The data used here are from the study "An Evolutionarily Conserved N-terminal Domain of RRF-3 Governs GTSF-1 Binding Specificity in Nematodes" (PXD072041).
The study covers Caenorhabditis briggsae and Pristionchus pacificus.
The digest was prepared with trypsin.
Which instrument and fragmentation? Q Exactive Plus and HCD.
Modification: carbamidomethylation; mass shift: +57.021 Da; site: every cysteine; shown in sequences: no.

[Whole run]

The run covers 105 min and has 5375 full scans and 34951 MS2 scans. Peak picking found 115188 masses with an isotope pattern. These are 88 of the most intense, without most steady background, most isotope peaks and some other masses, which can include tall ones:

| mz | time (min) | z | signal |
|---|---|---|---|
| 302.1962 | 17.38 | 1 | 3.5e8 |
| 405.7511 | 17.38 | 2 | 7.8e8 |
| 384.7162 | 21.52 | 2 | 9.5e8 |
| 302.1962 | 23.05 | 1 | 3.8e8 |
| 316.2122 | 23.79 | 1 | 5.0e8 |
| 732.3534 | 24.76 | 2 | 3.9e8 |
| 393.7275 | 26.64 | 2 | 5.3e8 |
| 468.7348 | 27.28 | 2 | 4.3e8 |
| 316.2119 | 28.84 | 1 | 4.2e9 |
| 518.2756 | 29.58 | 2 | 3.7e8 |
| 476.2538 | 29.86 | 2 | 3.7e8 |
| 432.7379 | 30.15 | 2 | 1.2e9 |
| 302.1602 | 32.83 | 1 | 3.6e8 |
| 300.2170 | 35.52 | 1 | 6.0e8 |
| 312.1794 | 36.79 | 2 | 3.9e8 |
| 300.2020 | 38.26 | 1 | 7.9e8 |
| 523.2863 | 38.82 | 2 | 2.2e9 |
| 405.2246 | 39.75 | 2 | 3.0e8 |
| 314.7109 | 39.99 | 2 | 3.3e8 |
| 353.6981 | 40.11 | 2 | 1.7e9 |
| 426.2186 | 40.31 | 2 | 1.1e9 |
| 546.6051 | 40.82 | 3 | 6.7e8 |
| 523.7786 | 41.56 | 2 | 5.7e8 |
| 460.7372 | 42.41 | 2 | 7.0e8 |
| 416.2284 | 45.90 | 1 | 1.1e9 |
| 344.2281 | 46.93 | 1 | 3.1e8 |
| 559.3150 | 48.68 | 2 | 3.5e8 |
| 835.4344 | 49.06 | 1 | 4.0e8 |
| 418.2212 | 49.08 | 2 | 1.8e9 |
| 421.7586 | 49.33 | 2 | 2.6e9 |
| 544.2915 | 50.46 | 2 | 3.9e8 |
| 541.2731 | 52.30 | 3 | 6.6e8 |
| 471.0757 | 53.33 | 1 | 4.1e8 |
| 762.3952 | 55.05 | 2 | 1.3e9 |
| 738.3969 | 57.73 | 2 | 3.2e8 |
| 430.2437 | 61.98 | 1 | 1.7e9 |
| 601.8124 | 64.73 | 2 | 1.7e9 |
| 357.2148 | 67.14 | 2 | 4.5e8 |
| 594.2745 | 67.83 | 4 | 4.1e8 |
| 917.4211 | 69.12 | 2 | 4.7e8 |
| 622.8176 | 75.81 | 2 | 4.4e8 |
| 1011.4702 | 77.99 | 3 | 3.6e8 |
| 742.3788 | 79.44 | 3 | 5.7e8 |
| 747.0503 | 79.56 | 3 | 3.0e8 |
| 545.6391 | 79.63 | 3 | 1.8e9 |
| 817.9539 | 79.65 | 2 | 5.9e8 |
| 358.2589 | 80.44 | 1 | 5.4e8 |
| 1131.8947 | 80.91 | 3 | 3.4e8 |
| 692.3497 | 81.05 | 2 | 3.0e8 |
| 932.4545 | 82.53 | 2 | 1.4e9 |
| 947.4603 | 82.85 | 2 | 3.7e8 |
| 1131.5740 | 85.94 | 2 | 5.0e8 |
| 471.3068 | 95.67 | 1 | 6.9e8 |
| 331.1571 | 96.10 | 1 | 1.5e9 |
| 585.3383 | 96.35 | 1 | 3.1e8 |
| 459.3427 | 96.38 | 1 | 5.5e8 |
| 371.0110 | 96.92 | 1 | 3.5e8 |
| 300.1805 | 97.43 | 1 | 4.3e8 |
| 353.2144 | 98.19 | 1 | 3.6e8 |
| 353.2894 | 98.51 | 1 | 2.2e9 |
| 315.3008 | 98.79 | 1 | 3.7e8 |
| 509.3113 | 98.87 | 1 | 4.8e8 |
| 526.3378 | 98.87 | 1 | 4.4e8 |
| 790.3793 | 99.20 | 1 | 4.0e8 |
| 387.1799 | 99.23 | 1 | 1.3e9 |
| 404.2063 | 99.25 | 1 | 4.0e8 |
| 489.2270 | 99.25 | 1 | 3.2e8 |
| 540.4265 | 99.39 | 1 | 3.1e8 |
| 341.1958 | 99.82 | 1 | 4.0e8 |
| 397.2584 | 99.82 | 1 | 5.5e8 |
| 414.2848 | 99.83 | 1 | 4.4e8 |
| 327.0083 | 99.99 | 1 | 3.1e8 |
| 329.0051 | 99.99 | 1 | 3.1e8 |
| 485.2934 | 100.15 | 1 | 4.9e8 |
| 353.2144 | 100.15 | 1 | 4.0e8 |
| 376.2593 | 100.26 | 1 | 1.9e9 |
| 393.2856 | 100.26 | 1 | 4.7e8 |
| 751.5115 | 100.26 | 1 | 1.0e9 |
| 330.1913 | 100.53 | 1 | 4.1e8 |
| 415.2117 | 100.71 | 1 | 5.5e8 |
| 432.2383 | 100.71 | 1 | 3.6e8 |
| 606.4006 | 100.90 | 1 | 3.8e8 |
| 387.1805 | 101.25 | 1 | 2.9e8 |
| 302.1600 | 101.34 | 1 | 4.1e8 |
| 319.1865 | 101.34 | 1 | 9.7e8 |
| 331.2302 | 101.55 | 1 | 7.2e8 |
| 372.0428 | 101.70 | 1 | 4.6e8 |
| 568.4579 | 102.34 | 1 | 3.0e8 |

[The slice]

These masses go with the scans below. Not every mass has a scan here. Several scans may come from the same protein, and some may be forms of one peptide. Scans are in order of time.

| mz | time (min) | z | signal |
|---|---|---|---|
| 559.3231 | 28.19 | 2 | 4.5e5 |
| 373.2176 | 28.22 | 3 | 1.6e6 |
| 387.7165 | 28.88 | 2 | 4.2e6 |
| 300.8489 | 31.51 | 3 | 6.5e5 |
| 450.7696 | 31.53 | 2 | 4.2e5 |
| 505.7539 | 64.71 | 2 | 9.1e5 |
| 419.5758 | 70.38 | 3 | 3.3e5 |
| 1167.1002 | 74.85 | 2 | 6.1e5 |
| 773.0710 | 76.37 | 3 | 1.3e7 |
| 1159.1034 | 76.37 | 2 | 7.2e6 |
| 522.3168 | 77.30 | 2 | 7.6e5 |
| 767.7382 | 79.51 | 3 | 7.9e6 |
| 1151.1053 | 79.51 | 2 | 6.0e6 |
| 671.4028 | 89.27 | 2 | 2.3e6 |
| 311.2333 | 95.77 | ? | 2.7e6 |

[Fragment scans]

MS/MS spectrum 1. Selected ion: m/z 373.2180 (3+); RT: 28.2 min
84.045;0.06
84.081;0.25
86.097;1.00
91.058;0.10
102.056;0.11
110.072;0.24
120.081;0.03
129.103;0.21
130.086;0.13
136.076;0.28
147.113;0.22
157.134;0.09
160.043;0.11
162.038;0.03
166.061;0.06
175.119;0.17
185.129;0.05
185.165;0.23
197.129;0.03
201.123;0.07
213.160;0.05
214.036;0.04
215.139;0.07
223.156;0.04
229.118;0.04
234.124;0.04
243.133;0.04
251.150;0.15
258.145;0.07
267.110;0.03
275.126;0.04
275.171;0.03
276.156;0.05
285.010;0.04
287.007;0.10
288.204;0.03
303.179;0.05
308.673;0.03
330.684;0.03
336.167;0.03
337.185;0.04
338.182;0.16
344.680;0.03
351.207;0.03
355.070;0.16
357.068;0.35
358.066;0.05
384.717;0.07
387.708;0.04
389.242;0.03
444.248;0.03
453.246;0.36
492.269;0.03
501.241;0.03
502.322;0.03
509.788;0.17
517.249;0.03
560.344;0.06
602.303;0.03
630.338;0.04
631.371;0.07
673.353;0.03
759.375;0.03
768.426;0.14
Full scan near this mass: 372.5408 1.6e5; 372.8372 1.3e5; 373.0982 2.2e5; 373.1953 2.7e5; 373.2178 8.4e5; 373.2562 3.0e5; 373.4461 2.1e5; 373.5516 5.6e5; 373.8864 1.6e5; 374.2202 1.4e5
Possible sequences:
#1 VLHHELLEK [99%]
From: a variant or close relative of Ifa-1 (WBGene00093410, A0A2A6D1W1, Pristionchus pacificus)
Peak annotations: 84.045 imm(E-H2O) | 84.081 imm(K-NH3) | 86.097 imm(L/I) | 102.056 imm(E) | 110.072 imm(H) | 129.103 y1-H2O+ | 130.086 y1-NH3+ | 147.113 y1+ | 185.165 a2+ | 213.160 b2+ | 215.139 internal-EL-CO | 223.156 internal-LH-CO | 243.133 internal-EL | 251.150 internal-LH | 258.145 y2-H2O+ | 267.110 internal-HE | 275.126 internal-HH | 276.156 y2+ | 384.717 y6++ | 389.242 y3+ | 453.246 y7++ | 502.322 y4+ | 509.788 y8++ | 517.249 internal-LHHE | 631.371 y5+ | 768.426 y6+

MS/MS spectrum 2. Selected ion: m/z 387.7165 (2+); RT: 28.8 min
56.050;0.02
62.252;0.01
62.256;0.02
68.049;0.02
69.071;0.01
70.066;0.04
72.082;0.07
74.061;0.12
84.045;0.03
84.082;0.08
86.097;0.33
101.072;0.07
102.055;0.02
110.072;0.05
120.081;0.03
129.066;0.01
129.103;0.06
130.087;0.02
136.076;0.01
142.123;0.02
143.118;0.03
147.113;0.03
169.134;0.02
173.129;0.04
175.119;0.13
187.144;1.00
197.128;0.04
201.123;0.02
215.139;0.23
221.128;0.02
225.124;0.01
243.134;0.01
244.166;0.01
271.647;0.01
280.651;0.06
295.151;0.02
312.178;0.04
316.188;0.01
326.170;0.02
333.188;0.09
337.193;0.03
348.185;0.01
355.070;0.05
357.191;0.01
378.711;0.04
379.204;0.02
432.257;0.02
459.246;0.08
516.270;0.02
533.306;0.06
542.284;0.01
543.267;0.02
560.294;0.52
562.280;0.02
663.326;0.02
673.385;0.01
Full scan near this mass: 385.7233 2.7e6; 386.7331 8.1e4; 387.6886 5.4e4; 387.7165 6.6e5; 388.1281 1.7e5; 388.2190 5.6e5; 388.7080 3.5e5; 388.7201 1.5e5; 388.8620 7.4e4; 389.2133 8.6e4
Possible sequences: none found

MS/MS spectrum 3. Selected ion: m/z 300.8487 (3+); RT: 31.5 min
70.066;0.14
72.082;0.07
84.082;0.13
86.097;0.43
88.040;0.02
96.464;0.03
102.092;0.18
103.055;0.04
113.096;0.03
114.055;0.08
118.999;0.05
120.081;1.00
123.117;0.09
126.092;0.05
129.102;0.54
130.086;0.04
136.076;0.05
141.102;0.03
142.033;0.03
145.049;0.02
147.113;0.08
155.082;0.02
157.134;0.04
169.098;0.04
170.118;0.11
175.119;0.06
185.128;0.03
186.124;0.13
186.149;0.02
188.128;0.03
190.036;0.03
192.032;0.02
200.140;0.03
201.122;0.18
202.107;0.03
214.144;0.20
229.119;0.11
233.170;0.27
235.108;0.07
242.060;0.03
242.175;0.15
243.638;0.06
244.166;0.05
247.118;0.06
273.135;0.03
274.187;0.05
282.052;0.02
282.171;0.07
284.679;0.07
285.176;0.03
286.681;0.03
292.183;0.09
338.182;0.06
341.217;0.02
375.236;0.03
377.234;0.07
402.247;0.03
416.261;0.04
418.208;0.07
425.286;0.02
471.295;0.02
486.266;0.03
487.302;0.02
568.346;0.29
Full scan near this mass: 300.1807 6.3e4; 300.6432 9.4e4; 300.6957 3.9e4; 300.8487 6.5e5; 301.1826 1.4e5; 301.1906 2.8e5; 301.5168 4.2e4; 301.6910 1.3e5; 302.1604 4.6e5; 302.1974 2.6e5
Possible sequences:
#1 FGKPGLGPK [75%]
From: Calponin-homology (CH) domain-containing protein (WBGene00101020, A0A8R1UA24, Pristionchus pacificus), if the peptide is right
Peak annotations: 70.066 imm(P) | 84.082 imm(K-NH3) | 86.097 imm(L/I) | 120.081 imm(F) | 129.102 y1-H2O+ | 130.086 y1-NH3+ | 147.113 y1+ | 244.166 y2+ | 284.679 y6++ | 377.234 y8++ | 471.295 y5+ | 568.346 y6+

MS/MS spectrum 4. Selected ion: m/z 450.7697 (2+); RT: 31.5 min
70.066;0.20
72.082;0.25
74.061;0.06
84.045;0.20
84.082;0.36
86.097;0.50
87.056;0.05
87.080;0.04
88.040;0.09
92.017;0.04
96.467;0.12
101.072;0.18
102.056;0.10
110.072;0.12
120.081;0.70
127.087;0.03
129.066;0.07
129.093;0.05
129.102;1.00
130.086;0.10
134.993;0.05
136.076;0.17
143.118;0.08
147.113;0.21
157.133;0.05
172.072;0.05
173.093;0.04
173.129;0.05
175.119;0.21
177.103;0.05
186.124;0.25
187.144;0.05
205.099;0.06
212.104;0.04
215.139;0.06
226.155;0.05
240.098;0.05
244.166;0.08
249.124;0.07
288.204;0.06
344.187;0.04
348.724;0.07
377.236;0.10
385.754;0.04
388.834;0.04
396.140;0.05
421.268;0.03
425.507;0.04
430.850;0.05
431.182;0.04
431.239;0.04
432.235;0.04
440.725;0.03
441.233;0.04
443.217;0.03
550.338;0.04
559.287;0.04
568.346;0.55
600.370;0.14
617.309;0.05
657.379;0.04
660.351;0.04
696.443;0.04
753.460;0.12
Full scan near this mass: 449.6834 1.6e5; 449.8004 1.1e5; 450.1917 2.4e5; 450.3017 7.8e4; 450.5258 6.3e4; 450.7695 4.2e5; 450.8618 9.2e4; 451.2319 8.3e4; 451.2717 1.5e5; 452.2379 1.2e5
Possible sequences:
#1 FGKPGLGPK [75%]
From: Calponin-homology (CH) domain-containing protein (WBGene00101020, A0A8R1UA24, Pristionchus pacificus), if the peptide is right
Peak annotations: 70.066 imm(P) | 84.082 imm(K-NH3) | 86.097 imm(L/I) | 120.081 imm(F) | 129.102 y1-H2O+ | 130.086 y1-NH3+ | 147.113 y1+ | 177.103 a2+ | 205.099 b2+ | 226.155 y2-H2O+ | 244.166 y2+ | 348.724 y7++ | 377.236 y8++ | 568.346 y6+ | 657.379 b7+ | 696.443 y7+ | 753.460 y8+

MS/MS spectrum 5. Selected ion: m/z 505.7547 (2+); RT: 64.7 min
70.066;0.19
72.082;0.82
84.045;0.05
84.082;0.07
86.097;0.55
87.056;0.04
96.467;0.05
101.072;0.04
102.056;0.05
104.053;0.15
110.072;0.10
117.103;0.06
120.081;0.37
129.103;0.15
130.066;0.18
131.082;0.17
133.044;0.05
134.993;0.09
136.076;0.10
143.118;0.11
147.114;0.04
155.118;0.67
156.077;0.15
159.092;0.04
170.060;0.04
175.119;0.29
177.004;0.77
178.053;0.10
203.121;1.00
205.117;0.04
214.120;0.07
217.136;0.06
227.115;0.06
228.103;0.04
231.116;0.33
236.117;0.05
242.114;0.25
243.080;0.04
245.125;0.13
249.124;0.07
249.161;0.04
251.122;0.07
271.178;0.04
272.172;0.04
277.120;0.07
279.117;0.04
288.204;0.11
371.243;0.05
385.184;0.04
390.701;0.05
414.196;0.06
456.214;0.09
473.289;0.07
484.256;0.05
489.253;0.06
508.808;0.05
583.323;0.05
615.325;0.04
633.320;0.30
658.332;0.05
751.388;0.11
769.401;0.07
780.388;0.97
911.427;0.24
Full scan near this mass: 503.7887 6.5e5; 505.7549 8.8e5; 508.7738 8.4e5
Possible sequences:
#1 VMFESELR [55%]
From: a variant or close relative of Ifa-1 (WBGene00093410, A0A2A6D1W1, Pristionchus pacificus), if the peptide is right
Peak annotations: 72.082 imm(V) | 84.045 imm(E-H2O) | 86.097 imm(L/I) | 102.056 imm(E) | 104.053 imm(M) | 120.081 imm(F) | 175.119 y1+ | 203.121 a2+ | 231.116 b2+ | 249.124 internal-FE-CO | 251.122 internal-MF-CO | 271.178 y2-NH3+ | 277.120 internal-FE | 279.117 internal-MF | 288.204 y2+ | 390.701 y6++ | 456.214 y7++ | 633.320 y5+ | 780.388 y6+ | 911.427 y7+

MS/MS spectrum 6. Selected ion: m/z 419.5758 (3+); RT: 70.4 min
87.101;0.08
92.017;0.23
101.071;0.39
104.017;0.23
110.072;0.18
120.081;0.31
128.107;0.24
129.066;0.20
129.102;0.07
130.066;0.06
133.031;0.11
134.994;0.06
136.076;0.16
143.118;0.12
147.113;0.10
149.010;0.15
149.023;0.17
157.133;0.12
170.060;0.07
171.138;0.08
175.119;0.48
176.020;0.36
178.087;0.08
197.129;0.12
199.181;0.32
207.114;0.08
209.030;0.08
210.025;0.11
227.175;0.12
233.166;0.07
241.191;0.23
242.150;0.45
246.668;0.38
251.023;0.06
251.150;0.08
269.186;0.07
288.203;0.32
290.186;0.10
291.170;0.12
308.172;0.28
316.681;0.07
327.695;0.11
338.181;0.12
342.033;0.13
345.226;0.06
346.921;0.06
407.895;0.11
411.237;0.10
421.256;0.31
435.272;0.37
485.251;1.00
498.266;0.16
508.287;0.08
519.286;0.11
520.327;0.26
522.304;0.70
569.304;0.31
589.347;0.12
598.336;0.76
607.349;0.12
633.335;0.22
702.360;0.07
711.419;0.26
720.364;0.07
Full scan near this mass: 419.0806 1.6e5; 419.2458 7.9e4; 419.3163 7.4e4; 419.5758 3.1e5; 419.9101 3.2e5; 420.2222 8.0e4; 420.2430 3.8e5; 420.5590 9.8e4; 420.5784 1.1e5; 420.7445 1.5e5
Possible sequences:
#1 GLHLVSQSFIR [99%]
From: (3R)-3-hydroxyacyl-CoA dehydrogenase (WBGene00107010, A0A2A6B4M3, Pristionchus pacificus)
Peak annotations: 101.071 imm(Q) | 110.072 imm(H) | 120.081 imm(F) | 143.118 a2+ | 175.119 y1+ | 288.203 y2+ | 308.172 b3+ | 316.681 y5-H2O++ | 421.256 b4+ | 435.272 y3+ | 520.327 b5+ | 522.304 y4+ | 589.347 b6-H2O+ | 633.335 y5-NH3+ | 720.364 y6-NH3+

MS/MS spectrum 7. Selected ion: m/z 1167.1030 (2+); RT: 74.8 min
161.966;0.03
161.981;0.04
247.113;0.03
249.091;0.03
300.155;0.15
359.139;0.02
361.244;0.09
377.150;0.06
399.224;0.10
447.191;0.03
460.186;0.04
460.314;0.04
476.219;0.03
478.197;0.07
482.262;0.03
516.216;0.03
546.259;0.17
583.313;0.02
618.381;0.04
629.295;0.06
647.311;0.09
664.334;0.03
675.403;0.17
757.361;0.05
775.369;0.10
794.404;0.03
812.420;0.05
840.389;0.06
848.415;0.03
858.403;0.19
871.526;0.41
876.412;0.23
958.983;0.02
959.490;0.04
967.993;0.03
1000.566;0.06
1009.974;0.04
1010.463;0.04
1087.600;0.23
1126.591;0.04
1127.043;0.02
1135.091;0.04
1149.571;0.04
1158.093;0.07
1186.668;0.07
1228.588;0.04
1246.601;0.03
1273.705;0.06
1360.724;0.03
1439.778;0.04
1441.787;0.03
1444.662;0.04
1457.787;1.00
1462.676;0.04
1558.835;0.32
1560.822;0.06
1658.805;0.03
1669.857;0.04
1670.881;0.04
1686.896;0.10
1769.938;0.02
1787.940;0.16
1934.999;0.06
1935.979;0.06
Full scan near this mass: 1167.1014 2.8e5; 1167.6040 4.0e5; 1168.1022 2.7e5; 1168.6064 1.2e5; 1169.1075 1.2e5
Possible sequences:
#1 ADIVM[+15.9949]TQTP[+15.9949]ASVSEPVGGTVTIK [65%]
Peak annotations: 247.113 internal-VM[+15.9949] | 249.091 internal-M[+15.9949]T | 300.155 b3+ | 359.139 internal-M[+15.9949]TQ-H2O | 361.244 y3+ | 377.150 internal-M[+15.9949]TQ | 399.224 b4+ | 460.314 y4+ | 476.219 internal-VM[+15.9949]TQ | 478.197 internal-M[+15.9949]TQT | 482.262 b5-CH4SO+ | 546.259 b5+ | 583.313 b6-CH4SO+ | 618.381 y6+ | 629.295 b6-H2O+ | 647.311 b6+ | 675.403 y7+ | 757.361 b7-H2O+ | 775.369 b7+ | 812.420 b8-CH4SO+ | 848.415 a8+ | 858.403 b8-H2O+ | 871.526 y9+ | 876.412 b8+ | 958.983 y19-H2O++ | 959.490 y19-H2O++ 13C | 967.993 y19++ | 1000.566 y10+ | 1087.600 y11+ | 1158.093 prec-H2O++ | 1186.668 y12+ | 1228.588 b12-H2O+ | 1246.601 b12+ | 1273.705 y13+ | 1439.778 y15-H2O+ | 1444.662 b14-H2O+ | 1457.787 y15+ | 1462.676 b14+ | 1558.835 y16+ | 1658.805 b16+ | 1669.857 y17-NH3+ | 1686.896 y17+ | 1769.938 y18-H2O+ | 1787.940 y18+

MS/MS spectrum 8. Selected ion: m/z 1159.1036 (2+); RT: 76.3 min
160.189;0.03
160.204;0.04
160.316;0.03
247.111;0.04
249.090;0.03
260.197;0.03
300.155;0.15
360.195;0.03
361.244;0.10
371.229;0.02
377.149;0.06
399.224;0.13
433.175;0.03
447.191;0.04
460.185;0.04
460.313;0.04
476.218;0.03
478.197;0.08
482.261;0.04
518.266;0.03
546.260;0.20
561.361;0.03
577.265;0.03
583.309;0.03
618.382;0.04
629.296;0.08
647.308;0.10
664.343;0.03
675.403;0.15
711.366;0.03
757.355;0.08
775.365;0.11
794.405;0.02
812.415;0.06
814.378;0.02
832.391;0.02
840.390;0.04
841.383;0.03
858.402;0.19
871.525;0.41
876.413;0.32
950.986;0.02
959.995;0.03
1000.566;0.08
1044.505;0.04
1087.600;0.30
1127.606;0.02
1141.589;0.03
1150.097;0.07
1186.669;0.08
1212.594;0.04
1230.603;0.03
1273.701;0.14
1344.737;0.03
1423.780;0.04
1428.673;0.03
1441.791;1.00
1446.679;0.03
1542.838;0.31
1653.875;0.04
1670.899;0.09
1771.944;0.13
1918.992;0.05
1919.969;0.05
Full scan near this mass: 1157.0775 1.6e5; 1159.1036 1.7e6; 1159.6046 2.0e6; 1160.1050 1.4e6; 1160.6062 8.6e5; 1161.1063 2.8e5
Possible sequences:
#1 ADIVM[+15.9949]TQTPASVSEPVGGTVTIK [99%]
Peak annotations: 247.111 internal-VM[+15.9949] | 249.090 internal-M[+15.9949]T | 260.197 y2+ | 300.155 b3+ | 360.195 internal-IVM[+15.9949] | 361.244 y3+ | 371.229 a4+ | 377.149 internal-M[+15.9949]TQ | 399.224 b4+ | 460.313 y4+ | 476.218 internal-VM[+15.9949]TQ | 478.197 internal-M[+15.9949]TQT | 482.261 b5-CH4SO+ | 518.266 a5+ | 546.260 b5+ | 561.361 y5+ | 583.309 b6-CH4SO+ | 618.382 y6+ | 629.296 b6-H2O+ | 647.308 b6+ | 675.403 y7+ | 711.366 b7-CH4SO+ | 757.355 b7-H2O+ | 775.365 b7+ | 812.415 b8-CH4SO+ | 858.402 b8-H2O+ | 871.525 y9+ | 876.413 b8+ | 950.986 y19-H2O++ | 959.995 y19++ | 1000.566 y10+ | 1044.505 b10+ | 1087.600 y11+ | 1150.097 prec-H2O++ | 1186.669 y12+ | 1212.594 b12-H2O+ | 1230.603 b12+ | 1273.701 y13+ | 1344.737 y14+ | 1423.780 y15-H2O+ | 1428.673 b14-H2O+ | 1441.791 y15+ | 1446.679 b14+ | 1542.838 y16+ | 1653.875 y17-NH3+ | 1670.899 y17+ | 1771.944 y18+ | 1918.992 y19+

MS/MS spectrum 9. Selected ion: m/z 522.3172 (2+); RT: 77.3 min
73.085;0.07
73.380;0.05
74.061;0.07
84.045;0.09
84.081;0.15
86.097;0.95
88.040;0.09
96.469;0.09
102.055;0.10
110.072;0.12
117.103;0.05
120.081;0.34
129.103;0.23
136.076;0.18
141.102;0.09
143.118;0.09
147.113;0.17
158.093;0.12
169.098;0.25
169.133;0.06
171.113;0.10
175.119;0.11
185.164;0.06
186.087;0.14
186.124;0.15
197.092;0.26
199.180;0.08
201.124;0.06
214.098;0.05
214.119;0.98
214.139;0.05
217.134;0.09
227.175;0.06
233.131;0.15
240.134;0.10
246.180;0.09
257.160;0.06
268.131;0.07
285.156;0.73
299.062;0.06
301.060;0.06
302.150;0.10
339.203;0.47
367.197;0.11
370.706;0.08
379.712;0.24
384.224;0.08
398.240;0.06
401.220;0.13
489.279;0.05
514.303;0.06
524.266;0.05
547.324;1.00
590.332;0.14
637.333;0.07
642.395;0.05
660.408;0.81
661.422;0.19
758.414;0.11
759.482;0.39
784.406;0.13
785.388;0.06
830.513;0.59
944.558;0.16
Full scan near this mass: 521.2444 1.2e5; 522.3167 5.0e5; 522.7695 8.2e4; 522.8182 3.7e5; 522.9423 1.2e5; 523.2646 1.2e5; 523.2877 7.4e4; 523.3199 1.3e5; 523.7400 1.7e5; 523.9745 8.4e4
Possible sequences:
#1 VNAVLPGFVK [99%]
From: (3R)-3-hydroxyacyl-CoA dehydrogenase (WBGene00107010, A0A2A6B4M3, Pristionchus pacificus)
Peak annotations: 84.081 imm(K-NH3) | 86.097 imm(L/I) | 120.081 imm(F) | 129.103 y1-H2O+ | 143.118 internal-AV-CO | 147.113 y1+ | 158.093 internal-NA-CO | 171.113 internal-AV | 186.087 internal-NA | 186.124 a2+ | 197.092 b2-NH3+ | 214.119 b2+ | 246.180 y2+ | 257.160 a3+ | 268.131 b3-NH3+ | 285.156 b3+ | 302.150 internal-PGF | 367.197 b4-NH3+ | 384.224 b4+ | 398.240 internal-NAVL | 401.220 internal-PGFV | 547.324 y5+ | 660.408 y6+ | 759.482 y7+ | 830.513 y8+ | 944.558 y9+

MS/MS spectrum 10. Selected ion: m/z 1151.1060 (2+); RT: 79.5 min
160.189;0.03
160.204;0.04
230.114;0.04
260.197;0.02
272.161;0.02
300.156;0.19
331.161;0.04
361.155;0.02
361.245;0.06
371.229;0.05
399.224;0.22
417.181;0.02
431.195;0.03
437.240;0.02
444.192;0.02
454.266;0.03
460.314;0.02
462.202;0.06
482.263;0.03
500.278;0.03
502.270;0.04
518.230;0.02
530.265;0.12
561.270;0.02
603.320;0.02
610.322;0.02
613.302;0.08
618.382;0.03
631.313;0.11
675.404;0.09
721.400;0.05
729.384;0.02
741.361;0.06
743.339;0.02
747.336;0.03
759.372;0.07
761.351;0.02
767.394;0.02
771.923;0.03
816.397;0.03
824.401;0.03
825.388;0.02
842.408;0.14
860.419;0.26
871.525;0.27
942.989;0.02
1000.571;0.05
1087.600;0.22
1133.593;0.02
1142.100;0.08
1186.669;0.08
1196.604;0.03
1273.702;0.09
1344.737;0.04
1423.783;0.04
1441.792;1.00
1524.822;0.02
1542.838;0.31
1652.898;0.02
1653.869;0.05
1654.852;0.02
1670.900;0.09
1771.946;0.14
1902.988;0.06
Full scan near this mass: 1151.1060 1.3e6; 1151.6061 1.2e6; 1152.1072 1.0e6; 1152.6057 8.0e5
Compared with scan 8, the neutral mass is about 16.00 Da lighter. The peaks in common include scan 8's y11+, y12+, y13+, y14+, y15+, y16+, y17+ and y18+. Shifted by that mass: that scan's b5+ to 530.265, b6+ to 631.313, b7+ to 759.372, b8+ to 860.419, y19+ to 1902.988.
Possible sequences:
#1 ADIVMTQTPASVSEPVGGTVTIK [99%]
Peak annotations: 230.114 internal-TQ | 260.197 y2+ | 272.161 a3+ | 300.156 b3+ | 331.161 internal-TQT | 361.155 internal-MTQ | 361.245 y3+ | 371.229 a4+ | 399.224 b4+ | 460.314 y4+ | 462.202 internal-MTQT | 502.270 a5+ | 530.265 b5+ | 603.320 a6+ | 613.302 b6-H2O+ | 618.382 y6+ | 631.313 b6+ | 675.404 y7+ | 721.400 y15++ | 741.361 b7-H2O+ | 759.372 b7+ | 771.923 y16++ | 842.408 b8-H2O+ | 860.419 b8+ | 871.525 y9+ | 942.989 y19-H2O++ | 1000.571 y10+ | 1087.600 y11+ | 1142.100 prec-H2O++ | 1186.669 y12+ | 1196.604 b12-H2O+ | 1273.702 y13+ | 1344.737 y14+ | 1423.783 y15-H2O+ | 1441.792 y15+ | 1524.822 y16-H2O+ | 1542.838 y16+ | 1652.898 y17-H2O+ | 1653.869 y17-NH3+ | 1670.900 y17+ | 1771.946 y18+ | 1902.988 y19+

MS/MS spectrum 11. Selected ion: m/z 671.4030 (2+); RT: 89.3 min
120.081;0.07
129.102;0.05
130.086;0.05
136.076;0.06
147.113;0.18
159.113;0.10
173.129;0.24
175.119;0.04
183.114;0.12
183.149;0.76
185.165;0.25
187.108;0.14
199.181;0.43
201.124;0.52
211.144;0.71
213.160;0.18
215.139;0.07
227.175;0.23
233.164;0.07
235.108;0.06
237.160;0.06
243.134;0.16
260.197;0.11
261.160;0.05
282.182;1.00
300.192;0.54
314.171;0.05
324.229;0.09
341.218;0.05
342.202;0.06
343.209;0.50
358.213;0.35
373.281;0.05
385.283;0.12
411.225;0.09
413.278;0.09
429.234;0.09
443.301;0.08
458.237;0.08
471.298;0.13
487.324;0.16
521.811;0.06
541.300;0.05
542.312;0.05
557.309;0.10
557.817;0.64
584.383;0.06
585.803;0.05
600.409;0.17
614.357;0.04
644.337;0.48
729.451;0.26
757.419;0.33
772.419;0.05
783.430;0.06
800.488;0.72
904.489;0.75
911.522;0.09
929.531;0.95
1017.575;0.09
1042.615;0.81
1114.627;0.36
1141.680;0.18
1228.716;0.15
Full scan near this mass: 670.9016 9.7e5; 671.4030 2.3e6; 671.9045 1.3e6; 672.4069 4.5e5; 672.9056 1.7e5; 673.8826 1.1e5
Possible sequences:
#1 LSVLEAEINLLK [99%]
From: a variant or close relative of Ifa-1 (WBGene00093410, A0A2A6D1W1, Pristionchus pacificus)
Peak annotations: 129.102 y1-H2O+ | 130.086 y1-NH3+ | 147.113 y1+ | 159.113 internal-SV-CO | 173.129 a2+ | 183.114 b2-H2O+ | 185.165 internal-VL-CO | 187.108 internal-SV | 199.181 internal-LL-CO | 201.124 b2+ | 213.160 internal-VL | 215.139 internal-LE-CO | 227.175 internal-LL | 243.134 internal-LE | 260.197 y2+ | 282.182 b3-H2O+ | 300.192 b3+ | 314.171 internal-LEA | 341.218 internal-INL | 342.202 internal-VLE | 373.281 y3+ | 385.283 a4+ | 413.278 b4+ | 429.234 internal-SVLE | 487.324 y4+ | 521.811 y9++ | 600.409 y5+ | 729.451 y6+ | 800.488 y7+ | 911.522 y8-H2O+ | 929.531 y8+ | 1042.615 y9+ | 1141.680 y10+ | 1228.716 y11+

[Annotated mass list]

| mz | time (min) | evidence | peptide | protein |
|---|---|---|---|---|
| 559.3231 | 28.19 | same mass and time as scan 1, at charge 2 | VLHHELLEK | a variant or close relative of Ifa-1 (A0A2A6D1W1) |
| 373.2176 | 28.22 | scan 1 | VLHHELLEK | a variant or close relative of Ifa-1 (A0A2A6D1W1) |
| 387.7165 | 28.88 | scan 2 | unknown | - |
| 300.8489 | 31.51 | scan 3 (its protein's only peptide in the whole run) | FGKPGLGPK (uncertain) | Calponin-homology (CH) domain-containing protein (A0A8R1UA24), if the peptide is right (rests on one peptide) |
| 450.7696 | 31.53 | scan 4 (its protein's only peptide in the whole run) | FGKPGLGPK (uncertain) | Calponin-homology (CH) domain-containing protein (A0A8R1UA24), if the peptide is right (rests on one peptide) |
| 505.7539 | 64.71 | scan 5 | VMFESELR (uncertain) | a variant or close relative of Ifa-1 (A0A2A6D1W1), if the peptide is right |
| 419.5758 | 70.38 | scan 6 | GLHLVSQSFIR | (3R)-3-hydroxyacyl-CoA dehydrogenase (A0A2A6B4M3) |
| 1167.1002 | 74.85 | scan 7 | ADIVM[+15.9949]TQTP[+15.9949]ASVSEPVGGTVTIK (uncertain) | - |
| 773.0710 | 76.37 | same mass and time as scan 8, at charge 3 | ADIVM[+15.9949]TQTPASVSEPVGGTVTIK | - |
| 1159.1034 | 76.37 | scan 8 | ADIVM[+15.9949]TQTPASVSEPVGGTVTIK | - |
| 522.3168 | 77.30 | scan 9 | VNAVLPGFVK | (3R)-3-hydroxyacyl-CoA dehydrogenase (A0A2A6B4M3) |
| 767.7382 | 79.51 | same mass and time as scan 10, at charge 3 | ADIVMTQTPASVSEPVGGTVTIK | - |
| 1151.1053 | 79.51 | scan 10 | ADIVMTQTPASVSEPVGGTVTIK | - |
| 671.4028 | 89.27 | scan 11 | LSVLEAEINLLK | a variant or close relative of Ifa-1 (A0A2A6D1W1) |
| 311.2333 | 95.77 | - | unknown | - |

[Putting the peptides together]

- Scans 1 and 11: 2 peptides of Ifa-1 (WBGene00093410, A0A2A6D1W1, Pristionchus pacificus) or of its close relatives. Scan 5 may belong here too.
- Scans 6 and 9: 2 peptides of (3R)-3-hydroxyacyl-CoA dehydrogenase (WBGene00107010, A0A2A6B4M3, Pristionchus pacificus). These scans cover residues 167-177 and 231-240 of its 298 residues.